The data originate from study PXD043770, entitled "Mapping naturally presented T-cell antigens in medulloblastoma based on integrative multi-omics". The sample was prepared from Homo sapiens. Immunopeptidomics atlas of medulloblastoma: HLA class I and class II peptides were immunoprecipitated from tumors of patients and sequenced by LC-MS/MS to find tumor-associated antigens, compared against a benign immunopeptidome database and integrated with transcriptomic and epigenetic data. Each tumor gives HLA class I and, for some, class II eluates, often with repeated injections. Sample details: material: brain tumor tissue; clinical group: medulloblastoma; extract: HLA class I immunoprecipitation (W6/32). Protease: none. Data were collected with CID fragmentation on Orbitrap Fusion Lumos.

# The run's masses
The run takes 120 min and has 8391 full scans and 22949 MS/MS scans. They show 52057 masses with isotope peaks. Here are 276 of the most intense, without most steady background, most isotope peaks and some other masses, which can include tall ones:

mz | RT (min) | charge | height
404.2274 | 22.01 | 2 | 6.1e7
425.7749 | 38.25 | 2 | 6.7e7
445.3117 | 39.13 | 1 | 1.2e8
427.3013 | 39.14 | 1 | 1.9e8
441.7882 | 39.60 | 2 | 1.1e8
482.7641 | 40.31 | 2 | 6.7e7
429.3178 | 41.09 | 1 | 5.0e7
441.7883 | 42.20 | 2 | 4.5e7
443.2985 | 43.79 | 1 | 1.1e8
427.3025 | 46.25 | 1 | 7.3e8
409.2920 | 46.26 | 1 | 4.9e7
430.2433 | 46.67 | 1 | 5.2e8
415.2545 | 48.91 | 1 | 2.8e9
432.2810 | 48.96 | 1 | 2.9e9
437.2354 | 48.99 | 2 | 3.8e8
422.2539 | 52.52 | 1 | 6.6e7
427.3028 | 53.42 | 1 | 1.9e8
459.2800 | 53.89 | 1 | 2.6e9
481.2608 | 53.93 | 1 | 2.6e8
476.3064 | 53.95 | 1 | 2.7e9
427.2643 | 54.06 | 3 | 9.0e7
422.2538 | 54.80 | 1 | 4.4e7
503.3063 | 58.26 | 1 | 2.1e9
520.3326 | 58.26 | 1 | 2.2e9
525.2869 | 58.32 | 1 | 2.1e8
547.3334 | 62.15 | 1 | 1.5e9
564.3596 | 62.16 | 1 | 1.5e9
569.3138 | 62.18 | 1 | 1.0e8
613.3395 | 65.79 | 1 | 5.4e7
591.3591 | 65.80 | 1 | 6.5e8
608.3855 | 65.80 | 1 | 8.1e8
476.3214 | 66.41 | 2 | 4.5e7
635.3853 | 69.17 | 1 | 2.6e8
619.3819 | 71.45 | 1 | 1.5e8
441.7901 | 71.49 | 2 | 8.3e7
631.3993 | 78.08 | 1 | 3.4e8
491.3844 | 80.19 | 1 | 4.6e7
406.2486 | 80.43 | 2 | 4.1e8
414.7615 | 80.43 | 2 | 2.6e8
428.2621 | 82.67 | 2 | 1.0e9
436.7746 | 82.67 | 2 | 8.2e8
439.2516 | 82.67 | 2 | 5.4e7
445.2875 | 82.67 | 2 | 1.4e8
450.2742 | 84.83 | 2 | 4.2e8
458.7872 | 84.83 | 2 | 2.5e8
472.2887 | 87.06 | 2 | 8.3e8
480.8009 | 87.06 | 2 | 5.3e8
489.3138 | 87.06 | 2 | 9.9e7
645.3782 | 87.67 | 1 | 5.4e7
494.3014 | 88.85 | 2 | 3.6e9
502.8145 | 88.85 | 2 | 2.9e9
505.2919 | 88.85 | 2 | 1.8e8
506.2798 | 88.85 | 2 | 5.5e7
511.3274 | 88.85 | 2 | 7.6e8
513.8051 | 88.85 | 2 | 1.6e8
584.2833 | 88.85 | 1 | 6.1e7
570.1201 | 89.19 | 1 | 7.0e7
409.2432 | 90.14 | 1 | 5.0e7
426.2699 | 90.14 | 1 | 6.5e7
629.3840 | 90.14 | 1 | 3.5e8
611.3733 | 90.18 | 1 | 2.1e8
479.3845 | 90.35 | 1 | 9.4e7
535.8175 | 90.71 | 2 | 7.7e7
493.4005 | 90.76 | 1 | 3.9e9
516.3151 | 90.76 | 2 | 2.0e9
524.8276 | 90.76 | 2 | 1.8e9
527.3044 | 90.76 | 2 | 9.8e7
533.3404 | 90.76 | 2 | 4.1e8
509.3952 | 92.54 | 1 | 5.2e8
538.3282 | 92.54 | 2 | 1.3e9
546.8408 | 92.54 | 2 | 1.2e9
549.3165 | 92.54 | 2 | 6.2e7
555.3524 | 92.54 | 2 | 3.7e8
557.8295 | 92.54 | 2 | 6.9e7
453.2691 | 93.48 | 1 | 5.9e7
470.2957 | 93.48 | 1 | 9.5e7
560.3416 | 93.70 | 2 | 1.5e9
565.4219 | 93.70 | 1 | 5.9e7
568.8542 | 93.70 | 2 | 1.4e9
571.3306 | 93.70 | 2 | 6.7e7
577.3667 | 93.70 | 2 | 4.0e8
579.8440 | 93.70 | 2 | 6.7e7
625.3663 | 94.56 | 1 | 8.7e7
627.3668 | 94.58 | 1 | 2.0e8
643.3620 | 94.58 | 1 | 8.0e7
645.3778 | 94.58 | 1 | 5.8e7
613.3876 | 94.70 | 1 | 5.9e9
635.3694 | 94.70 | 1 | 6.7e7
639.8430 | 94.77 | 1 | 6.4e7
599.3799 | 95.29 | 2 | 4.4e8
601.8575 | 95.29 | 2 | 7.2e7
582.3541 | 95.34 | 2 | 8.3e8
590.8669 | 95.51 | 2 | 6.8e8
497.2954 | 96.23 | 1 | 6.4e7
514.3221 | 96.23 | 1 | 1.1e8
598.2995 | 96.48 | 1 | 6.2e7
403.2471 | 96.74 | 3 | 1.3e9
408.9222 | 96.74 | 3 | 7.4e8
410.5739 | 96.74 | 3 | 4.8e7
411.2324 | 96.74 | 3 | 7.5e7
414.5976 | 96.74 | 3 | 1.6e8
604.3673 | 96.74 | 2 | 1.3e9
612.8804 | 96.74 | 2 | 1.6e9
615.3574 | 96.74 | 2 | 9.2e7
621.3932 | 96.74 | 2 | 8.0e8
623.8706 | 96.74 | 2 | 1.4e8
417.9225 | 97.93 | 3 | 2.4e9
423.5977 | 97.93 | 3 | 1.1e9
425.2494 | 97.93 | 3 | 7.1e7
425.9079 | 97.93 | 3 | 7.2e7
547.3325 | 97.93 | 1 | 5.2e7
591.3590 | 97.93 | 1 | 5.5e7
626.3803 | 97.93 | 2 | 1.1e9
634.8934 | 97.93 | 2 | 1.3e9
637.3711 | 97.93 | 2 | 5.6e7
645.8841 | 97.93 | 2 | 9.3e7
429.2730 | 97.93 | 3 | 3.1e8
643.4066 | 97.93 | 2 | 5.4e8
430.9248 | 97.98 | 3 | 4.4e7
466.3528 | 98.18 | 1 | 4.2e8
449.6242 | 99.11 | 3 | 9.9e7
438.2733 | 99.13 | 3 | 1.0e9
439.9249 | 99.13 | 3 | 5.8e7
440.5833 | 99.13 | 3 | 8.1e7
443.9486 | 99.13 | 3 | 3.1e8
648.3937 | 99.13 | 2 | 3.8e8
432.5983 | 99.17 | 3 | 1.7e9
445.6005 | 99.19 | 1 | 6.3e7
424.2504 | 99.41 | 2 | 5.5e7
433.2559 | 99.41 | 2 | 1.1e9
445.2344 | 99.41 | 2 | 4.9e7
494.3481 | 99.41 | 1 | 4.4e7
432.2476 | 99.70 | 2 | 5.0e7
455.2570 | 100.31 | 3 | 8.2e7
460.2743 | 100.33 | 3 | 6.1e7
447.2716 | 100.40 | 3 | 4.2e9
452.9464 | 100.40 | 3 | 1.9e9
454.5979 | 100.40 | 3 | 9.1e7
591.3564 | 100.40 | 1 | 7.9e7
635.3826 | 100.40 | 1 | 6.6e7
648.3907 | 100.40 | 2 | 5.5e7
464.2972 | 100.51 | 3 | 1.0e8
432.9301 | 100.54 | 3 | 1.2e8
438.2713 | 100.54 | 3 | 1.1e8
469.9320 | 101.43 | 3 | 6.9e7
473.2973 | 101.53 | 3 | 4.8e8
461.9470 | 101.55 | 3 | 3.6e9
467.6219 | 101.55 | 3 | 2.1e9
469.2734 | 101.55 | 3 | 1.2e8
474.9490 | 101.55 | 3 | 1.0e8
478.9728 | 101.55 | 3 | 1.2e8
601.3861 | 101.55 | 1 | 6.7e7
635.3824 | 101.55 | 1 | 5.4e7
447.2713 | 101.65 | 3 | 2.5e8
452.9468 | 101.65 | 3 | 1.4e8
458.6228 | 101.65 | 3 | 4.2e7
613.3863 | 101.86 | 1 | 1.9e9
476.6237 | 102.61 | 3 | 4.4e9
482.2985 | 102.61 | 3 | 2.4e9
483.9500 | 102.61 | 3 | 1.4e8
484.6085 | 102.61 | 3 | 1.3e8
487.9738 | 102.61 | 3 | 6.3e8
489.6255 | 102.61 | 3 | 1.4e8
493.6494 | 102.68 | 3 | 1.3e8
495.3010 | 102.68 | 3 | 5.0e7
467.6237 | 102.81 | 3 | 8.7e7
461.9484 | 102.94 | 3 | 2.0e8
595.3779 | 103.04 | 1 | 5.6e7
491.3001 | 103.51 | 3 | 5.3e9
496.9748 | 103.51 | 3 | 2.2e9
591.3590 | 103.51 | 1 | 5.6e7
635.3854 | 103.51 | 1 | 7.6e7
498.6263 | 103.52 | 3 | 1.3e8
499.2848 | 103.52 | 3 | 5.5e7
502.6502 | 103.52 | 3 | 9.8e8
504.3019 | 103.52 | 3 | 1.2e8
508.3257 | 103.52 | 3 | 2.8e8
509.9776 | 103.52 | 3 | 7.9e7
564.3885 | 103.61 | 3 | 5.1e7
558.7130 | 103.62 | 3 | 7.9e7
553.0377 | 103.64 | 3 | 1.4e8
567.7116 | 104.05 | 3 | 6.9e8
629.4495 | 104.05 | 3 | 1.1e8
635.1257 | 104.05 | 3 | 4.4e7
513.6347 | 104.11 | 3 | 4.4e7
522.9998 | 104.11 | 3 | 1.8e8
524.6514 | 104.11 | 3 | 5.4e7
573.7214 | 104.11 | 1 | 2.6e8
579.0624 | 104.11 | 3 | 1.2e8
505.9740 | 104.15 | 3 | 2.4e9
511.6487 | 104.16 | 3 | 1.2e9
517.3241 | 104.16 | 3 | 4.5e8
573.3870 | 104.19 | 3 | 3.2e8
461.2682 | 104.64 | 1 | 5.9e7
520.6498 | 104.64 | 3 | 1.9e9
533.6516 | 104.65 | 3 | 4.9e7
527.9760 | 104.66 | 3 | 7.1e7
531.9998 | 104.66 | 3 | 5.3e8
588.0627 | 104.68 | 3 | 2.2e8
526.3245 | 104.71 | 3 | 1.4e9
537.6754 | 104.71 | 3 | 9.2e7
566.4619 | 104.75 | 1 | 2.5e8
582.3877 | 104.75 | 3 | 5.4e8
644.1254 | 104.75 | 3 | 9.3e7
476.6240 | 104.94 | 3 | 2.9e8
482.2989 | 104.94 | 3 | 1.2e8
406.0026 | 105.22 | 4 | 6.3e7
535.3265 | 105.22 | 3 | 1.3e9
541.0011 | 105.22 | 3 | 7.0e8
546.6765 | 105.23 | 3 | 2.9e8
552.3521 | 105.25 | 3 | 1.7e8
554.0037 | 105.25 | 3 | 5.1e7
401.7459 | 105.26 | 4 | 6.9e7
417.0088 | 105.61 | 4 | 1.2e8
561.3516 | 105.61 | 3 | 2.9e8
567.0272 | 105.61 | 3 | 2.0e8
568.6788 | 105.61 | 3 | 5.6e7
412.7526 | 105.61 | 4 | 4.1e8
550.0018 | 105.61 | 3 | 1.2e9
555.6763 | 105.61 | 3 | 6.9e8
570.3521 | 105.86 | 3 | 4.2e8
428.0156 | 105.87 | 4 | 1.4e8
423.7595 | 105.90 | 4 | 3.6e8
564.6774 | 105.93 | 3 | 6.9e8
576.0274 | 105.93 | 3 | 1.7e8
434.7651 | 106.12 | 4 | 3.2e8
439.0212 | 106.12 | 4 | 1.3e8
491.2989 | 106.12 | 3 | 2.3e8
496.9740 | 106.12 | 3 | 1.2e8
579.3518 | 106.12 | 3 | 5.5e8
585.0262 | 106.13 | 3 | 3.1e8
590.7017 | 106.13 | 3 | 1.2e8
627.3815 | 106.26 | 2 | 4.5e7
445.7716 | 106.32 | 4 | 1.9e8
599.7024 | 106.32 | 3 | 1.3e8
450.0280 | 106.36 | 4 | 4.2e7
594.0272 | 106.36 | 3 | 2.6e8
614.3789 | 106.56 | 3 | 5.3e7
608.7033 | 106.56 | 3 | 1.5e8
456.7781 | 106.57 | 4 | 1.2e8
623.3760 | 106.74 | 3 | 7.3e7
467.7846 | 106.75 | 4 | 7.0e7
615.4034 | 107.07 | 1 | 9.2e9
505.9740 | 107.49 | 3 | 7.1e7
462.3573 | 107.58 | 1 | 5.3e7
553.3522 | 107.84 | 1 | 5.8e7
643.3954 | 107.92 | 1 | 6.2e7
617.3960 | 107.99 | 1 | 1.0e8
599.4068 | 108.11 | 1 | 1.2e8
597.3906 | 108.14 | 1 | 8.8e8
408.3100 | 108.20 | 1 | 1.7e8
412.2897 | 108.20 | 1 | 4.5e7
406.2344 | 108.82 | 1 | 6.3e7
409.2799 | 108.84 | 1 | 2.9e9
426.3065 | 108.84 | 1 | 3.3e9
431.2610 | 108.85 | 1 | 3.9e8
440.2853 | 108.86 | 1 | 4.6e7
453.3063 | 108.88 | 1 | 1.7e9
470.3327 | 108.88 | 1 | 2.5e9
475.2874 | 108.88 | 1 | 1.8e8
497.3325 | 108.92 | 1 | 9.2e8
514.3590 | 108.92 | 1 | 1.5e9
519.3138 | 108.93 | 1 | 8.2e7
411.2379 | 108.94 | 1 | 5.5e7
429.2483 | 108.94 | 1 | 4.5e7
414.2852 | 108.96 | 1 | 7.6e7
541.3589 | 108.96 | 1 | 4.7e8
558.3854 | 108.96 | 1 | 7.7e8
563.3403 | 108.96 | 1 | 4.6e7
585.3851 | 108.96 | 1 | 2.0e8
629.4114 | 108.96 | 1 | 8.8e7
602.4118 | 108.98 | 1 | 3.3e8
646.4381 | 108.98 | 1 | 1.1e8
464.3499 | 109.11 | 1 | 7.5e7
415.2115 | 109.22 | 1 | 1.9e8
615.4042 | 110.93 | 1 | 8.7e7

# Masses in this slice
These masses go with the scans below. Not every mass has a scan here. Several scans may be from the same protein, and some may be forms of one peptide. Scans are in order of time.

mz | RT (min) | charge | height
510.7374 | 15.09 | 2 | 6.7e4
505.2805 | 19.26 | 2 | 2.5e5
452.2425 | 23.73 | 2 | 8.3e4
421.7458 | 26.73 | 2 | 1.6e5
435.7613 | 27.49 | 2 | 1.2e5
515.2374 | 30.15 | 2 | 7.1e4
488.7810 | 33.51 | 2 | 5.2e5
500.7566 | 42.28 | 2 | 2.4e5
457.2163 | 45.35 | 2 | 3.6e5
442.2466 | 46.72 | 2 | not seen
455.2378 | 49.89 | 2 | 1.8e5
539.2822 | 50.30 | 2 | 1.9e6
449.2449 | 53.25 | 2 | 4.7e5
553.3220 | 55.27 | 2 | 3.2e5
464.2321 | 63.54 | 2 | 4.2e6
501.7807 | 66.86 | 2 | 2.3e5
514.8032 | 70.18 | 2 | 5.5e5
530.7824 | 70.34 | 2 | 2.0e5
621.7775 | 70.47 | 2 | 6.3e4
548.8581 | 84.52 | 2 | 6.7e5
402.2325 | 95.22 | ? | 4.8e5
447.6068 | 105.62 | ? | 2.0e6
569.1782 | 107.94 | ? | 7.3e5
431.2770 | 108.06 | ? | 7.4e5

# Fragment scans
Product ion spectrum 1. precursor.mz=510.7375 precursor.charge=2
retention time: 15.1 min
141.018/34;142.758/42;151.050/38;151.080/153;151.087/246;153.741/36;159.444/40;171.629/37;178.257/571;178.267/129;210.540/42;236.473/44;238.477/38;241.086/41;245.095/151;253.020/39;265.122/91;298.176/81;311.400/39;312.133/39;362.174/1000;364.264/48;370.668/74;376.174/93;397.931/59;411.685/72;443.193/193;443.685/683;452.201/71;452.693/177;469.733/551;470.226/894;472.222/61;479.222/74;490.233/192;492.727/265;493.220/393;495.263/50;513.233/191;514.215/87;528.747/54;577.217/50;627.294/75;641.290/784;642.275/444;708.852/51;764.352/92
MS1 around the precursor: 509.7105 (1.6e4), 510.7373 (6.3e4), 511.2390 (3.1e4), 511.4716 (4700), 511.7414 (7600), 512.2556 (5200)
Sequences that fit:
1) QQHHQPM[Oxidation]V (99%)
Annotated peaks: 265.122 [y2]; 362.174 [y3]; 490.233 [y4]; 627.294 [y5]; 764.352 [y6]; 452.201 [b7(2+)]; 298.176 [y3-CH4SO]; 472.222 [y4-H2O]; 376.174 [b3-H2O]; 513.233 [b4-H2O]; 514.215 [b4-NH3]; 641.290 [b5-H2O]; 642.275 [b5-NH3]; 443.193 [b7-H2O(2+)]; 443.685 [b7-NH3(2+)]; 245.095 [internal PM[Oxidation]]

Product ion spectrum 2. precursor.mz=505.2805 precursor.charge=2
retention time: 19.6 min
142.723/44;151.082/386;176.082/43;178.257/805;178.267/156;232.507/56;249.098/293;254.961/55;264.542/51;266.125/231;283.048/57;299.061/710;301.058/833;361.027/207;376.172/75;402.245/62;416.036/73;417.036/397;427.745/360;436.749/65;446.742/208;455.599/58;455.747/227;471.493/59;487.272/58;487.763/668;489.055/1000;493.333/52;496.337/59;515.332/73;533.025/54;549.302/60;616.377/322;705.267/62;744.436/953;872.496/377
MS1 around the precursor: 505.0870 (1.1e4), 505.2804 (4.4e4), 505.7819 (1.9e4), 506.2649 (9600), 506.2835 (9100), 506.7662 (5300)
Sequences that fit:
1) HQQTLQRV (99%)
Annotated peaks: 402.245 [y3]; 515.332 [y4]; 616.377 [y5]; 744.436 [y6]; 872.496 [y7]; 436.749 [y7(2+)]; 266.125 [b2]; 446.742 [b7(2+)]; 427.745 [y7-H2O(2+)]; 249.098 [b2-NH3]; 376.172 [b3-H2O]

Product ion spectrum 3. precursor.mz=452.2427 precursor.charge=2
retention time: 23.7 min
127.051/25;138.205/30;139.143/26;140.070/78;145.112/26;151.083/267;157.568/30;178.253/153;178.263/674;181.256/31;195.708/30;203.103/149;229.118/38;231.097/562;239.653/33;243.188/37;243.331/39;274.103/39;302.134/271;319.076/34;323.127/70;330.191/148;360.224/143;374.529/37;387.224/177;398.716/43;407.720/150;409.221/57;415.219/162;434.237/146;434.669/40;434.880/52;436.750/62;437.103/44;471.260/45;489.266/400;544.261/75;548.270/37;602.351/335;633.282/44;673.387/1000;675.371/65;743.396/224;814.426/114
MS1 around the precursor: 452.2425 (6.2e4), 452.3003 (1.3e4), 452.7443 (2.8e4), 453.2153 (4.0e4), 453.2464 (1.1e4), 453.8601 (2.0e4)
Sequences that fit:
1) TEAIEAKAA (99%)
Annotated peaks: 360.224 [y4]; 489.266 [y5]; 602.351 [y6]; 673.387 [y7]; 231.097 [b2]; 302.134 [b3]; 415.219 [b4]; 544.261 [b5]; 743.396 [b7]; 814.426 [b8]; 407.720 [b8(2+)]; 471.260 [y5-H2O]; 398.716 [b8-H2O(2+)]; 203.103 [a2]; 387.224 [a4]

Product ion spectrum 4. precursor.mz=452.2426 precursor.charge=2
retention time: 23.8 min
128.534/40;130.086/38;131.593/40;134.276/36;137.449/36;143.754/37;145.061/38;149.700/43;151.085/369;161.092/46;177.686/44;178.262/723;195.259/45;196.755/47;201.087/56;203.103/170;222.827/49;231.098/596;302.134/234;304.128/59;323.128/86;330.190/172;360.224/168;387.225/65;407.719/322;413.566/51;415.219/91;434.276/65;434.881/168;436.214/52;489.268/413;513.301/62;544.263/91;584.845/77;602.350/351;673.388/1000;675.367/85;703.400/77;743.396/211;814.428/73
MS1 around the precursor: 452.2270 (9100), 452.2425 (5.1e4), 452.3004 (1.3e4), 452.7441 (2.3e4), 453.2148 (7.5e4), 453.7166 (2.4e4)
Same precursor as scan 3 and at about the same time. Recurring here: that scan's b5, b7, b8, b8(2+), y4, y5, y6 and y7.
Sequences that fit:
1) TEAIEAKAA (99%)
Annotated peaks: 161.092 [y2]; 360.224 [y4]; 489.268 [y5]; 602.350 [y6]; 673.388 [y7]; 231.098 [b2]; 302.134 [b3]; 415.219 [b4]; 544.263 [b5]; 743.396 [b7]; 814.428 [b8]; 407.719 [b8(2+)]; 203.103 [a2]; 387.225 [a4]; 201.087 [internal EA]

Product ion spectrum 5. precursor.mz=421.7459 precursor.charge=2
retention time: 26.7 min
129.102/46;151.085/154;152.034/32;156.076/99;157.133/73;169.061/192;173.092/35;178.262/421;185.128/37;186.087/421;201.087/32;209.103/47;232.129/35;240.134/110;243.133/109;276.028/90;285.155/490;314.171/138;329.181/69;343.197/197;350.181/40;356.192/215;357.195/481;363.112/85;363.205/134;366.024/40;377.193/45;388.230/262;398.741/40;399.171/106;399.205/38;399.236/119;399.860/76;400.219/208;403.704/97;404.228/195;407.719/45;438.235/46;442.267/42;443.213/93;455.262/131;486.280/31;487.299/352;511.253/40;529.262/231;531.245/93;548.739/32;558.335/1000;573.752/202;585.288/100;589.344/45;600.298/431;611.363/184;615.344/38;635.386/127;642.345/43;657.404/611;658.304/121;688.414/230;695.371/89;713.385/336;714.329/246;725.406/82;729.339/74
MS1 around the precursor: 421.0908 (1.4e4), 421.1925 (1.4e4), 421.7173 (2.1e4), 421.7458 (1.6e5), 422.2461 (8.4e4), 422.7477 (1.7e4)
Sequences that fit:
1) GQVAVRNV (99%)
Annotated peaks: 232.129 [y2]; 388.230 [y3]; 487.299 [y4]; 558.335 [y5]; 657.404 [y6]; 186.087 [b2]; 285.155 [b3]; 356.192 [b4]; 455.262 [b5]; 611.363 [b6]; 725.406 [b7]; 363.205 [b7(2+)]; 169.061 [b2-NH3]; 438.235 [b5-NH3]

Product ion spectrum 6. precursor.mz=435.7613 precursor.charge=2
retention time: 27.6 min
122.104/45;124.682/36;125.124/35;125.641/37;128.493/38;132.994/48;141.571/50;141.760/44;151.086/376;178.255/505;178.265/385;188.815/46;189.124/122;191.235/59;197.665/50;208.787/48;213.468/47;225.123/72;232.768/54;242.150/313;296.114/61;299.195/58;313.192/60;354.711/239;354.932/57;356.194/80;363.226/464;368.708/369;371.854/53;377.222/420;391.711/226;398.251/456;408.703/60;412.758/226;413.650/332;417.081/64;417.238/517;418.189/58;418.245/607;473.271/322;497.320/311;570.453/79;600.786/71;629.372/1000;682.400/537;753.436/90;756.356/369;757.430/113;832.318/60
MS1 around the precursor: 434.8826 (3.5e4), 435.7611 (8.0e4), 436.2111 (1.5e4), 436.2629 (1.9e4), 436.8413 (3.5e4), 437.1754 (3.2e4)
Sequences that fit:
1) IQRVGQAV (99%)
Annotated peaks: 189.124 [y2]; 473.271 [y5]; 629.372 [y6]; 757.430 [y7]; 242.150 [b2]; 398.251 [b3]; 497.320 [b4]; 682.400 [b6]; 753.436 [b7]; 377.222 [b7(2+)]; 356.194 [y4-H2O]; 225.123 [b2-NH3]; 368.708 [b7-NH3(2+)]

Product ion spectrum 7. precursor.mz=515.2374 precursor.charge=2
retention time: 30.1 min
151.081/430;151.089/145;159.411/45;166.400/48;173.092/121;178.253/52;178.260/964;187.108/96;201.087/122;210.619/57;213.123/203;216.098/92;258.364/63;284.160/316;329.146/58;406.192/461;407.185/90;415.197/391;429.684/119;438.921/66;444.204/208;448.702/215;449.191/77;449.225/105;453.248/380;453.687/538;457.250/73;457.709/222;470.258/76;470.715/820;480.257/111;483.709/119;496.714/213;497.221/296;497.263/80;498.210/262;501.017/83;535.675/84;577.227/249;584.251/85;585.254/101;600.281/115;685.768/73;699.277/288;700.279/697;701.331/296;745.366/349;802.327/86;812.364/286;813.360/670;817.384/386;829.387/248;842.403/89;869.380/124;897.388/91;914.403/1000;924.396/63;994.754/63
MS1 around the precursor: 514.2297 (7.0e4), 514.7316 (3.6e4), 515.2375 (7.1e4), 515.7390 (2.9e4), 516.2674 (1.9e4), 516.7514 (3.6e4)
Sequences that fit:
1) AEQTM[Oxidation]SHLP (99%)
Annotated peaks: 453.248 [y4]; 600.281 [y5]; 701.331 [y6]; 829.387 [y7]; 415.197 [y7(2+)]; 201.087 [b2]; 329.146 [b3]; 577.227 [b5]; 914.403 [b8]; 457.709 [b8(2+)]; 812.364 [y7-NH3]; 406.192 [y7-H2O(2+)]; 470.715 [y8-H2O(2+)]; 448.702 [b8-H2O(2+)]; 449.191 [b8-NH3(2+)]; 173.092 [a2]

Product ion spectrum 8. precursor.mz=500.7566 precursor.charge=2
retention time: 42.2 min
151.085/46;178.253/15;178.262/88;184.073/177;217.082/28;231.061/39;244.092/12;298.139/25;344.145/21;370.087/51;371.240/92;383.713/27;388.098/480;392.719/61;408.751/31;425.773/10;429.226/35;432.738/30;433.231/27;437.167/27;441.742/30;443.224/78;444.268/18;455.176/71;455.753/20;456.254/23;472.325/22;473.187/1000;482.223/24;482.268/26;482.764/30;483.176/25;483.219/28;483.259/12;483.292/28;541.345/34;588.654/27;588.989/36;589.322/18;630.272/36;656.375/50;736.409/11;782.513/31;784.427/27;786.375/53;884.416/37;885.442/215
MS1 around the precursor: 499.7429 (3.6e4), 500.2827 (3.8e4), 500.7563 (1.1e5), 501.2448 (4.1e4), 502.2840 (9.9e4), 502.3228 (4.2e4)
Sequences that fit:
1) SEQDGLRVP (99%)
Annotated peaks: 371.240 [y3]; 541.345 [y5]; 656.375 [y6]; 784.427 [y7]; 392.719 [y7(2+)]; 217.082 [b2]; 630.272 [b6]; 786.375 [b7]; 885.442 [b8]; 443.224 [b8(2+)]; 383.713 [y7-H2O(2+)]

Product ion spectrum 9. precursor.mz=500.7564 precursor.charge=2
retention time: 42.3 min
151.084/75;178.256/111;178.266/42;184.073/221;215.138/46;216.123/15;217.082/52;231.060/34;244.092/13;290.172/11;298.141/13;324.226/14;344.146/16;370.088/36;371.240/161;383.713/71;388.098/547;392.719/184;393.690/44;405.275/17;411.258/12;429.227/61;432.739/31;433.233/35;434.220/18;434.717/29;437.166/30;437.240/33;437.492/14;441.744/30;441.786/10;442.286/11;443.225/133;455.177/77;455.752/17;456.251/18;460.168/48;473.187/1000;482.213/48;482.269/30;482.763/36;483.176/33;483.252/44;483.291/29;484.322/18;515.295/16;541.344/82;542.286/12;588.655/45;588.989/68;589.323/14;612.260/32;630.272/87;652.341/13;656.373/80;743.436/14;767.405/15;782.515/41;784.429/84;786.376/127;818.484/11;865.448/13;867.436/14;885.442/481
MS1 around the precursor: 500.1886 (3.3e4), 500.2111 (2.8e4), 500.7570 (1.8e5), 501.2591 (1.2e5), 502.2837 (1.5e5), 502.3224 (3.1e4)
The same precursor as scan 8 and at about the same time. The peaks in common include scan 8's b7, b8, b8(2+), y3, y5, y6, y7 and y7(2+).
Sequences that fit:
1) SEQDGLRVP (99%)
Annotated peaks: 215.138 [y2]; 371.240 [y3]; 484.322 [y4]; 541.344 [y5]; 656.373 [y6]; 784.429 [y7]; 392.719 [y7(2+)]; 217.082 [b2]; 460.168 [b4]; 630.272 [b6]; 786.376 [b7]; 393.690 [b7(2+)]; 885.442 [b8]; 443.225 [b8(2+)]; 767.405 [y7-NH3]; 383.713 [y7-H2O(2+)]; 612.260 [b6-H2O]; 867.436 [b8-H2O]; 434.220 [b8-H2O(2+)]

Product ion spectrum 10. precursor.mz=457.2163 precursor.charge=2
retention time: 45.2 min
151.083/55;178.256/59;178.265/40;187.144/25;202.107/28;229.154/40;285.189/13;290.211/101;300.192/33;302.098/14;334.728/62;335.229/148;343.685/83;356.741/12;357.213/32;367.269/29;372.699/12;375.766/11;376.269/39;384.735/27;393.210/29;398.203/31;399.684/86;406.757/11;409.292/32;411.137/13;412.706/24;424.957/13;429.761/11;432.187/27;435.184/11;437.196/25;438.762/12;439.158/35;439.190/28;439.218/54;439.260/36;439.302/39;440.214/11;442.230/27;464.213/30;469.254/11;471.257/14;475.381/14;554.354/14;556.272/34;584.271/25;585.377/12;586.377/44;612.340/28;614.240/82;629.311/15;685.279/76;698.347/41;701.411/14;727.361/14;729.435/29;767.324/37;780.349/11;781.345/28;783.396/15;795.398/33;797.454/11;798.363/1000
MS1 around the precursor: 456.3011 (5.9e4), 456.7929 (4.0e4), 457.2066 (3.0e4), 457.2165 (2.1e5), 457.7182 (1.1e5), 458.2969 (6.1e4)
Sequences that fit:
1) GEDPSQALP (99%)
Annotated peaks: 229.154 [y2]; 300.192 [y3]; 612.340 [y6]; 727.361 [y7]; 302.098 [b3]; 614.240 [b6]; 685.279 [b7]; 798.363 [b8]; 780.349 [b8-H2O]
Another precursor seems to contribute: AQLENPAAV, charge 2, m/z 456.74; its peaks: 357.213 [y4]; 442.230 [b4]; 471.257 [y5]; 556.272 [b5]; 795.398 [b8]

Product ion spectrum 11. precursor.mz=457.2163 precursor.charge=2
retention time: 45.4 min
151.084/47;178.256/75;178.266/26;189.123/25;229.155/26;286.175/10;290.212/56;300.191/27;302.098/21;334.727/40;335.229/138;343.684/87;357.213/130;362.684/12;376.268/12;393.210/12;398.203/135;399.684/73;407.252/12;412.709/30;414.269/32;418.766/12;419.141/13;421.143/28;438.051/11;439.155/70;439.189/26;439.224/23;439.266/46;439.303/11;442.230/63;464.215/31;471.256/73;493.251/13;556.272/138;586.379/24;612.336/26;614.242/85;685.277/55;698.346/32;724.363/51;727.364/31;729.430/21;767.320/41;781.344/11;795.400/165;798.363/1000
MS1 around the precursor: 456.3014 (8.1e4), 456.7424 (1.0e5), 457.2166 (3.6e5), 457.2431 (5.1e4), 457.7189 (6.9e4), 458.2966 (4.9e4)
Same precursor as scan 10 and at about the same time. Shared peaks include that scan's b3, b6, b7, b8, y2, y3, y6 and y7.
Sequences that fit:
1) GEDPSQALP (99%)
Annotated peaks: 229.155 [y2]; 300.191 [y3]; 612.336 [y6]; 727.364 [y7]; 302.098 [b3]; 614.242 [b6]; 685.277 [b7]; 798.363 [b8]; 781.344 [b8-NH3]
Another precursor seems to contribute: AQLENPAAV, charge 2, m/z 456.74; its peaks: 189.123 [y2]; 357.213 [y4]; 442.230 [b4]; 471.256 [y5]; 556.272 [b5]; 724.363 [b7]; 795.400 [b8]

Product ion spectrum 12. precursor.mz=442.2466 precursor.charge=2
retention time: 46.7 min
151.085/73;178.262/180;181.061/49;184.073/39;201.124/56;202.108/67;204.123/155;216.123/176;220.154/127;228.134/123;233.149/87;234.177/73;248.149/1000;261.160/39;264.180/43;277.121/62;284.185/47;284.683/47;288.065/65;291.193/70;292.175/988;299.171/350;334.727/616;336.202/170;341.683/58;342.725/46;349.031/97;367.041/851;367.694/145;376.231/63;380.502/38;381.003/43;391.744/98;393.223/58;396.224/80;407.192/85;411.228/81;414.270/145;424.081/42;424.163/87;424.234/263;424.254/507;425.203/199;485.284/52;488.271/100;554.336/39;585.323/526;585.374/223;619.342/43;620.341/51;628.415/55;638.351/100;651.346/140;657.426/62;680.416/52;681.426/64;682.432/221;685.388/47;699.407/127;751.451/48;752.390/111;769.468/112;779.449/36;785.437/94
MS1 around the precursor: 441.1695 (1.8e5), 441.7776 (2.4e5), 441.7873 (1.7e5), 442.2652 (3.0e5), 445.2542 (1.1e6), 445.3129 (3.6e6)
Sequences that fit:
1) VQAPPGTTI (99%)
Annotated peaks: 233.149 [y2]; 488.271 [y5]; 585.323 [y6]; 228.134 [b2]; 299.171 [b3]; 396.224 [b4]; 651.346 [b7]; 752.390 [b8]; 638.351 [y7-H2O]

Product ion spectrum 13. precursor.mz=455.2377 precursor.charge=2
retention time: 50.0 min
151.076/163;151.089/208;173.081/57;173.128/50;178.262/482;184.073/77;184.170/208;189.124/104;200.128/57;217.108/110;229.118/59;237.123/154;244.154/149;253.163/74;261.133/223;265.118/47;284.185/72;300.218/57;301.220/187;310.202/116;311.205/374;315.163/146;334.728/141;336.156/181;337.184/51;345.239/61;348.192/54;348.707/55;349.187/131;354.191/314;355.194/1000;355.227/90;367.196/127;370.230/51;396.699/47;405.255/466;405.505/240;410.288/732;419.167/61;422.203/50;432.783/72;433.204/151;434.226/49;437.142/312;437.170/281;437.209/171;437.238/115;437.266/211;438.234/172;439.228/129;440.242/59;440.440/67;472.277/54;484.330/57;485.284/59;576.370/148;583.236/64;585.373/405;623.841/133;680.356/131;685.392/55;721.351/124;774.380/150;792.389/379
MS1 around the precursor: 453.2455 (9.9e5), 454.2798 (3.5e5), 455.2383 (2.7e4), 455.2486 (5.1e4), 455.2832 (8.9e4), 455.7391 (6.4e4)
Sequences that fit: unidentified

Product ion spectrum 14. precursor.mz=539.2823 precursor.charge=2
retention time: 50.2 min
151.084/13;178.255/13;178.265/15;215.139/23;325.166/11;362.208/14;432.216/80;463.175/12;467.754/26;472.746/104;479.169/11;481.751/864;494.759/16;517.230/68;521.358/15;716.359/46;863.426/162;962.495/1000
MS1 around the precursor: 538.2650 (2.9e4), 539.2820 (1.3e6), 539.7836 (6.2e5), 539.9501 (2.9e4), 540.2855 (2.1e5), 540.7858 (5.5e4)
Sequences that fit:
1) RETETVFVP (90%)
Annotated peaks: 215.139 [y2]; 362.208 [y3]; 716.359 [b6]; 863.426 [b7]; 432.216 [b7(2+)]; 962.495 [b8]; 481.751 [b8(2+)]; 472.746 [b8-H2O(2+)]

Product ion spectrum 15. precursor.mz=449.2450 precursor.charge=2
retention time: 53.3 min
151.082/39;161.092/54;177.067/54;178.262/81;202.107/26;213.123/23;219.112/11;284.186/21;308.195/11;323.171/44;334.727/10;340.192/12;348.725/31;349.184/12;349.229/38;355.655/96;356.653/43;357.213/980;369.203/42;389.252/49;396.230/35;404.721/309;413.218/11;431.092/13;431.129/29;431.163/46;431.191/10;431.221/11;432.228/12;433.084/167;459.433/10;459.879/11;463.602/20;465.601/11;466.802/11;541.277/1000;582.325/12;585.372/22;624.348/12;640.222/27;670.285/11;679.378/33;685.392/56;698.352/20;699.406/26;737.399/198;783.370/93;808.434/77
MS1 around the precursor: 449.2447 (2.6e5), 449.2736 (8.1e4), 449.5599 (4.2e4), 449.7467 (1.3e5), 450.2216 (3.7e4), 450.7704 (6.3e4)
Sequences that fit:
1) FAPPQPVAA (99%)
Annotated peaks: 161.092 [y2]; 357.213 [y4]; 582.325 [y6]; 679.378 [y7]; 219.112 [b2]; 413.218 [b4]; 541.277 [b5]; 737.399 [b7]; 808.434 [b8]; 323.171 [internal PPQ]

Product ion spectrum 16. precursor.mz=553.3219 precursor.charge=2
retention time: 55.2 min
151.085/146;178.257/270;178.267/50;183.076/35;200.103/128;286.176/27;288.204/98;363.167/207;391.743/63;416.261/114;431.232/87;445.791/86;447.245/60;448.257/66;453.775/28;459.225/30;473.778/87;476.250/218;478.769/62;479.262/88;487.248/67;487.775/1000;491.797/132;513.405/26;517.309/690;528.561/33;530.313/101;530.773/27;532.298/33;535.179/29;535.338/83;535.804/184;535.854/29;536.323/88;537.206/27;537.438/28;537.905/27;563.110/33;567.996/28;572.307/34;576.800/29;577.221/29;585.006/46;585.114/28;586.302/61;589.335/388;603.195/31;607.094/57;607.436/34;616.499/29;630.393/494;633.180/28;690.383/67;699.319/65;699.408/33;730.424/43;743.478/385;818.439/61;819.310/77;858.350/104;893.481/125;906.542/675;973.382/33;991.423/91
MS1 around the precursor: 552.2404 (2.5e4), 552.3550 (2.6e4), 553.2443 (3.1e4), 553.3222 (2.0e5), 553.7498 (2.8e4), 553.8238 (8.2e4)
Sequences that fit:
1) AQYLITQRI (99%)
Annotated peaks: 288.204 [y2]; 416.261 [y3]; 517.309 [y4]; 630.393 [y5]; 743.478 [y6]; 906.542 [y7]; 453.775 [y7(2+)]; 200.103 [b2]; 363.167 [b3]; 476.250 [b4]; 589.335 [b5]; 690.383 [b6]; 818.439 [b7]; 487.775 [b8(2+)]; 183.076 [b2-NH3]; 459.225 [b4-NH3]; 572.307 [b5-NH3]; 478.769 [b8-H2O(2+)]; 479.262 [b8-NH3(2+)]; 448.257 [a4]

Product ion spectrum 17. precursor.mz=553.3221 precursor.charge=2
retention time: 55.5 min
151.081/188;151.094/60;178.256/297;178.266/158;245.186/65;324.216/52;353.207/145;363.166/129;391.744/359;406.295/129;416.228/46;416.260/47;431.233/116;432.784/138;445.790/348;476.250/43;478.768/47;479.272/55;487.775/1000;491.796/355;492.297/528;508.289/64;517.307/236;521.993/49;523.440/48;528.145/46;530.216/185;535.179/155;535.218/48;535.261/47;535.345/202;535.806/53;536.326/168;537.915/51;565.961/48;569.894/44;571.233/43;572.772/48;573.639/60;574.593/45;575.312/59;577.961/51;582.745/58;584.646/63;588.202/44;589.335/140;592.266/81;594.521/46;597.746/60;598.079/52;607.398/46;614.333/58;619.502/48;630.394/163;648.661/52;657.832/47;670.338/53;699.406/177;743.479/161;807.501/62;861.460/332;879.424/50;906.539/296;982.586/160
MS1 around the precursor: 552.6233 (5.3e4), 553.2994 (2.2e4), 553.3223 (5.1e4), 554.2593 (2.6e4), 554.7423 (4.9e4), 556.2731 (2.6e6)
The same precursor as scan 16 and at about the same time. Shared peaks include scan 16's b4, b5, b8(2+), y3, y4, y5, y6 and y7.
Sequences that fit:
1) AQYLITQRI (99%)
Annotated peaks: 416.260 [y3]; 517.307 [y4]; 630.394 [y5]; 743.479 [y6]; 906.539 [y7]; 363.166 [b3]; 476.250 [b4]; 589.335 [b5]; 487.775 [b8(2+)]; 478.768 [b8-H2O(2+)]; 479.272 [b8-H2O(2+) M+1]

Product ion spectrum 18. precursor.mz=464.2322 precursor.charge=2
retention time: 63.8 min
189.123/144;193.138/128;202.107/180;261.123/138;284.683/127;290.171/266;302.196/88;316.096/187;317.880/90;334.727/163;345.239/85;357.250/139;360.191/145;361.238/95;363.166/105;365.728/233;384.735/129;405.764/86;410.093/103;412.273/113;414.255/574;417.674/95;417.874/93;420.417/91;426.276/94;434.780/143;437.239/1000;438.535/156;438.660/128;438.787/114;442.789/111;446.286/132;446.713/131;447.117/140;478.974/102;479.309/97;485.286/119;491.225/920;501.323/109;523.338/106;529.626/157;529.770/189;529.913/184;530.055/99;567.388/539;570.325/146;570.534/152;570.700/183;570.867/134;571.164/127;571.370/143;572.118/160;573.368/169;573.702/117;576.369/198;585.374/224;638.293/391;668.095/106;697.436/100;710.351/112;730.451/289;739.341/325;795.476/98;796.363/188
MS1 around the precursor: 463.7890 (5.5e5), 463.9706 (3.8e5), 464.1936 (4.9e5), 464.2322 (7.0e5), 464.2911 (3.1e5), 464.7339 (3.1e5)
Sequences that fit:
1) AQYQFTGI (99%)
Annotated peaks: 189.123 [y2]; 290.171 [y3]; 437.239 [y4]; 363.166 [b3]; 491.225 [b4]; 638.293 [b5]; 739.341 [b6]; 796.363 [b7]; 710.351 [y6-H2O]

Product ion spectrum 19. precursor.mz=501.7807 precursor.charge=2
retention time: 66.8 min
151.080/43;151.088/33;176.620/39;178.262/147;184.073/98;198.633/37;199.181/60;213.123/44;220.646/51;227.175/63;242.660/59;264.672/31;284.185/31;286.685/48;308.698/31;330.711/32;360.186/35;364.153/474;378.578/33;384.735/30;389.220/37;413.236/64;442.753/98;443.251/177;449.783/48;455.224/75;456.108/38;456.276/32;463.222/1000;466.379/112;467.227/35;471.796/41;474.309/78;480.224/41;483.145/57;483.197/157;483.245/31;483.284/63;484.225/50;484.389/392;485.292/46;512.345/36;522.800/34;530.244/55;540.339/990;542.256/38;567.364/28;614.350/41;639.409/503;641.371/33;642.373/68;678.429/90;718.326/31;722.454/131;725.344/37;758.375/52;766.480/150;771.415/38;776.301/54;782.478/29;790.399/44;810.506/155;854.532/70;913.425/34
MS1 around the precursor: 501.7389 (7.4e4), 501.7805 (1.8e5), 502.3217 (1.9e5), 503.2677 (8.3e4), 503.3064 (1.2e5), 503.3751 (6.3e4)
Sequences that fit:
1) ILLAEVPTM[Oxidation] (45%)
2) another sequence or form (55%)
Annotated peaks: 364.153 [y3]; 463.222 [y4]; 227.175 [b2]; 540.339 [b5]; 639.409 [b6]; 758.375 [y7-H2O]; 199.181 [a2]; 512.345 [a5]

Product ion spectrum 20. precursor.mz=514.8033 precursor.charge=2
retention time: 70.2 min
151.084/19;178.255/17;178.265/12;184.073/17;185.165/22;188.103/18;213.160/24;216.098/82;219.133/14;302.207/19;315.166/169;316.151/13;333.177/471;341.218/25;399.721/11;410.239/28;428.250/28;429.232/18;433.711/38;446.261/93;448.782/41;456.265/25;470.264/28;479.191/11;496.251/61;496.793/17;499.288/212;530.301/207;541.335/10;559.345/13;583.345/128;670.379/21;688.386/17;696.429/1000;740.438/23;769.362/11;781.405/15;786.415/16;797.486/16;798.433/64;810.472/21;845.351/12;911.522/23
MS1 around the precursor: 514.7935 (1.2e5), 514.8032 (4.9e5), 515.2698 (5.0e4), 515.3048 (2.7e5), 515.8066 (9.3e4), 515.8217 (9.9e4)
Sequences that fit:
1) VIQELINTV (99%)
Annotated peaks: 219.133 [y2]; 333.177 [y3]; 446.261 [y4]; 559.345 [y5]; 688.386 [y6]; 213.160 [b2]; 341.218 [b3]; 470.264 [b4]; 583.345 [b5]; 696.429 [b6]; 810.472 [b7]; 911.522 [b8]; 315.166 [y3-H2O]; 316.151 [y3-NH3]; 428.250 [y4-H2O]; 429.232 [y4-NH3]; 541.335 [y5-H2O]; 670.379 [y6-H2O]; 798.433 [y7-H2O]; 185.165 [a2]; 188.103 [internal NT-CO]; 216.098 [internal NT]

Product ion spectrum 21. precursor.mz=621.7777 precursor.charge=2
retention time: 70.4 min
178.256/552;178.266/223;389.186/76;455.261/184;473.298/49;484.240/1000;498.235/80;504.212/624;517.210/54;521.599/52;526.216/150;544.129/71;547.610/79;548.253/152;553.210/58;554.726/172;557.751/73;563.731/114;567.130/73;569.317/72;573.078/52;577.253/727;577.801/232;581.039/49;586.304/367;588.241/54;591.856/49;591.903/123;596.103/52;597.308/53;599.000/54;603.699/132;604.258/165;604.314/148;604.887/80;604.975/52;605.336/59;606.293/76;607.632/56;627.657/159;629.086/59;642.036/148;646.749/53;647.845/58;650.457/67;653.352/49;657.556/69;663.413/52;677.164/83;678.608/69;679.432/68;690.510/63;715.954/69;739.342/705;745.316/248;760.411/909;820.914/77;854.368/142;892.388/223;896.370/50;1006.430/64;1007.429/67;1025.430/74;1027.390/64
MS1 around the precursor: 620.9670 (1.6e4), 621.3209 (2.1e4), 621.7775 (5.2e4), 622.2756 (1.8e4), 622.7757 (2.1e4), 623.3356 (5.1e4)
Sequences that fit:
1) M[Oxidation]LQDPGSFNFA (99%)
Annotated peaks: 498.235 [y4]; 739.342 [y7]; 854.368 [y8]; 389.186 [b3]; 504.212 [b4]; 745.316 [b7]; 892.388 [b8]; 1006.430 [b9]; 1007.429 [b9 M+1]

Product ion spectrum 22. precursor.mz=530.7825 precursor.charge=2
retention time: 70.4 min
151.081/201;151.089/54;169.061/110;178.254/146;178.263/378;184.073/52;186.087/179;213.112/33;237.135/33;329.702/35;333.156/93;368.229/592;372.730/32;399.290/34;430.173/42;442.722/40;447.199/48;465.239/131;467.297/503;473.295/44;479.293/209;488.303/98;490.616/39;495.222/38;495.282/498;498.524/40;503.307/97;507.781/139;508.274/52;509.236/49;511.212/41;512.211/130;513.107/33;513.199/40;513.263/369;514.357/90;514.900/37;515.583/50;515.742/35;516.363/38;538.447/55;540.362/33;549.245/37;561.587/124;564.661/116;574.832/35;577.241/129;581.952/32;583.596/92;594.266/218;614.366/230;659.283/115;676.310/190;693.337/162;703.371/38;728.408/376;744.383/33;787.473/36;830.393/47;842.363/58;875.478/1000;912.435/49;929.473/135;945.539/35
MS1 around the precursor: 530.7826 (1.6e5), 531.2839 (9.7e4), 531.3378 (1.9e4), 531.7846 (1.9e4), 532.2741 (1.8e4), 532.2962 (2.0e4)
Sequences that fit:
1) GQFNFVHVI (99%)
Annotated peaks: 368.229 [y3]; 467.297 [y4]; 614.366 [y5]; 728.408 [y6]; 875.478 [y7]; 186.087 [b2]; 333.156 [b3]; 447.199 [b4]; 594.266 [b5]; 693.337 [b6]; 830.393 [b7]; 465.239 [b8(2+)]; 169.061 [b2-NH3]; 430.173 [b4-NH3]; 577.241 [b5-NH3]; 676.310 [b6-NH3]; 912.435 [b8-NH3]; 237.135 [internal VH]

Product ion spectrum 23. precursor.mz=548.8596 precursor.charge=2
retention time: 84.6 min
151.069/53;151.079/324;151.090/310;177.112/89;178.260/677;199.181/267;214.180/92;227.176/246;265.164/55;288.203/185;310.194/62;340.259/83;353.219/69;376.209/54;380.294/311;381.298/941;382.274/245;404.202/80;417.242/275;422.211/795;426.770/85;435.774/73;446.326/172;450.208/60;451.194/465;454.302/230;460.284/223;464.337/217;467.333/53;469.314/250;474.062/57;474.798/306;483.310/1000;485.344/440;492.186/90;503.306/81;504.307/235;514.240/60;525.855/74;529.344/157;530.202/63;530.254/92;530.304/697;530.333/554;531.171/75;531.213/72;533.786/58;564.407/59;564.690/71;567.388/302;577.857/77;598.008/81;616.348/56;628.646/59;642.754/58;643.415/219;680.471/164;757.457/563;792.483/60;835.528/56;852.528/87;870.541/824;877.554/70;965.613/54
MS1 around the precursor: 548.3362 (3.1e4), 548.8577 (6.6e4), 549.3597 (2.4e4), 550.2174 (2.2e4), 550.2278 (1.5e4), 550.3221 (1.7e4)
Sequences that fit:
1) ILLNIIERL (99%)
Annotated peaks: 288.203 [y2]; 417.242 [y3]; 530.333 [y4]; 643.415 [y5]; 757.457 [y6]; 870.541 [y7]; 435.774 [y7(2+)]; 227.176 [b2]; 340.259 [b3]; 454.302 [b4]; 567.388 [b5]; 680.471 [b6]; 965.613 [b8]; 483.310 [b8(2+)]; 852.528 [y7-H2O]; 426.770 [y7-H2O(2+)]; 792.483 [b7-NH3]; 474.798 [b8-NH3(2+)]; 199.181 [a2]

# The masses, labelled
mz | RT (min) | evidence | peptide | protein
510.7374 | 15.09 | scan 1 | QQHHQPM[Oxidation]V | UNC13D
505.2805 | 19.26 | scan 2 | HQQTLQRV | UNC13D
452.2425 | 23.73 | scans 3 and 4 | TEAIEAKAA | TPR
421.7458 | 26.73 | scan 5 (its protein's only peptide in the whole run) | GQVAVRNV | UTP25 (rests on one peptide)
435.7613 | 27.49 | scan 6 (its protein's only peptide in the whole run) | IQRVGQAV | CTNNAL1 (rests on one peptide)
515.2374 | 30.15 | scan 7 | AEQTM[Oxidation]SHLP | RBM4B
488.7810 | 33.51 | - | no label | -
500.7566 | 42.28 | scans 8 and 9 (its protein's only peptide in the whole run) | SEQDGLRVP | ITIH5 (rests on one peptide)
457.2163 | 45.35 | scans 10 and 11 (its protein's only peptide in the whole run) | GEDPSQALP | DOCK6 (rests on one peptide)
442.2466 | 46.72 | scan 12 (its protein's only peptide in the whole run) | VQAPPGTTI | PLSCR3 (rests on one peptide)
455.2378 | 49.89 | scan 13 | no label | -
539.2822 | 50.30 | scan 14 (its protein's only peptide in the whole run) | RETETVFVP | SEC24C (rests on one peptide)
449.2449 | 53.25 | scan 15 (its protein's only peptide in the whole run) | FAPPQPVAA | ZFP36 (rests on one peptide)
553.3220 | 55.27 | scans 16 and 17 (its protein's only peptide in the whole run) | AQYLITQRI | NOVA1 (rests on one peptide)
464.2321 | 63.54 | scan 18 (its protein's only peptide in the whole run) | AQYQFTGI | ATP5MK (rests on one peptide)
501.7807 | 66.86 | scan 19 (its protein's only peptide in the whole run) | ILLAEVPTM[Oxidation] (only a guess) | POLR1C, if the peptide is right (rests on one peptide)
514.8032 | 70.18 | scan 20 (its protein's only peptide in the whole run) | VIQELINTV | DNM2 (or a close relative) (rests on one peptide)
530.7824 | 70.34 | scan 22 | GQFNFVHVI | TSC2
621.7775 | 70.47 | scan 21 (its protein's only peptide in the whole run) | M[Oxidation]LQDPGSFNFA | SVIL (rests on one peptide)
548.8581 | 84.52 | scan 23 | ILLNIIERL | TSC2
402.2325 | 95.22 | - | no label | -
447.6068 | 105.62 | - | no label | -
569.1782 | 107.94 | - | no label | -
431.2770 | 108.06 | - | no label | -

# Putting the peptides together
- Scans 1 and 2: 2 peptides of Protein unc-13 homolog D (UNC13D, Q70J99). These scans cover residues 96-103 and 474-481 of its 1090 residues.
- Scans 22 and 23: 2 peptides of Tuberin (TSC2, P49815). These scans cover residues 360-368 and 1664-1672 of its 1807 residues.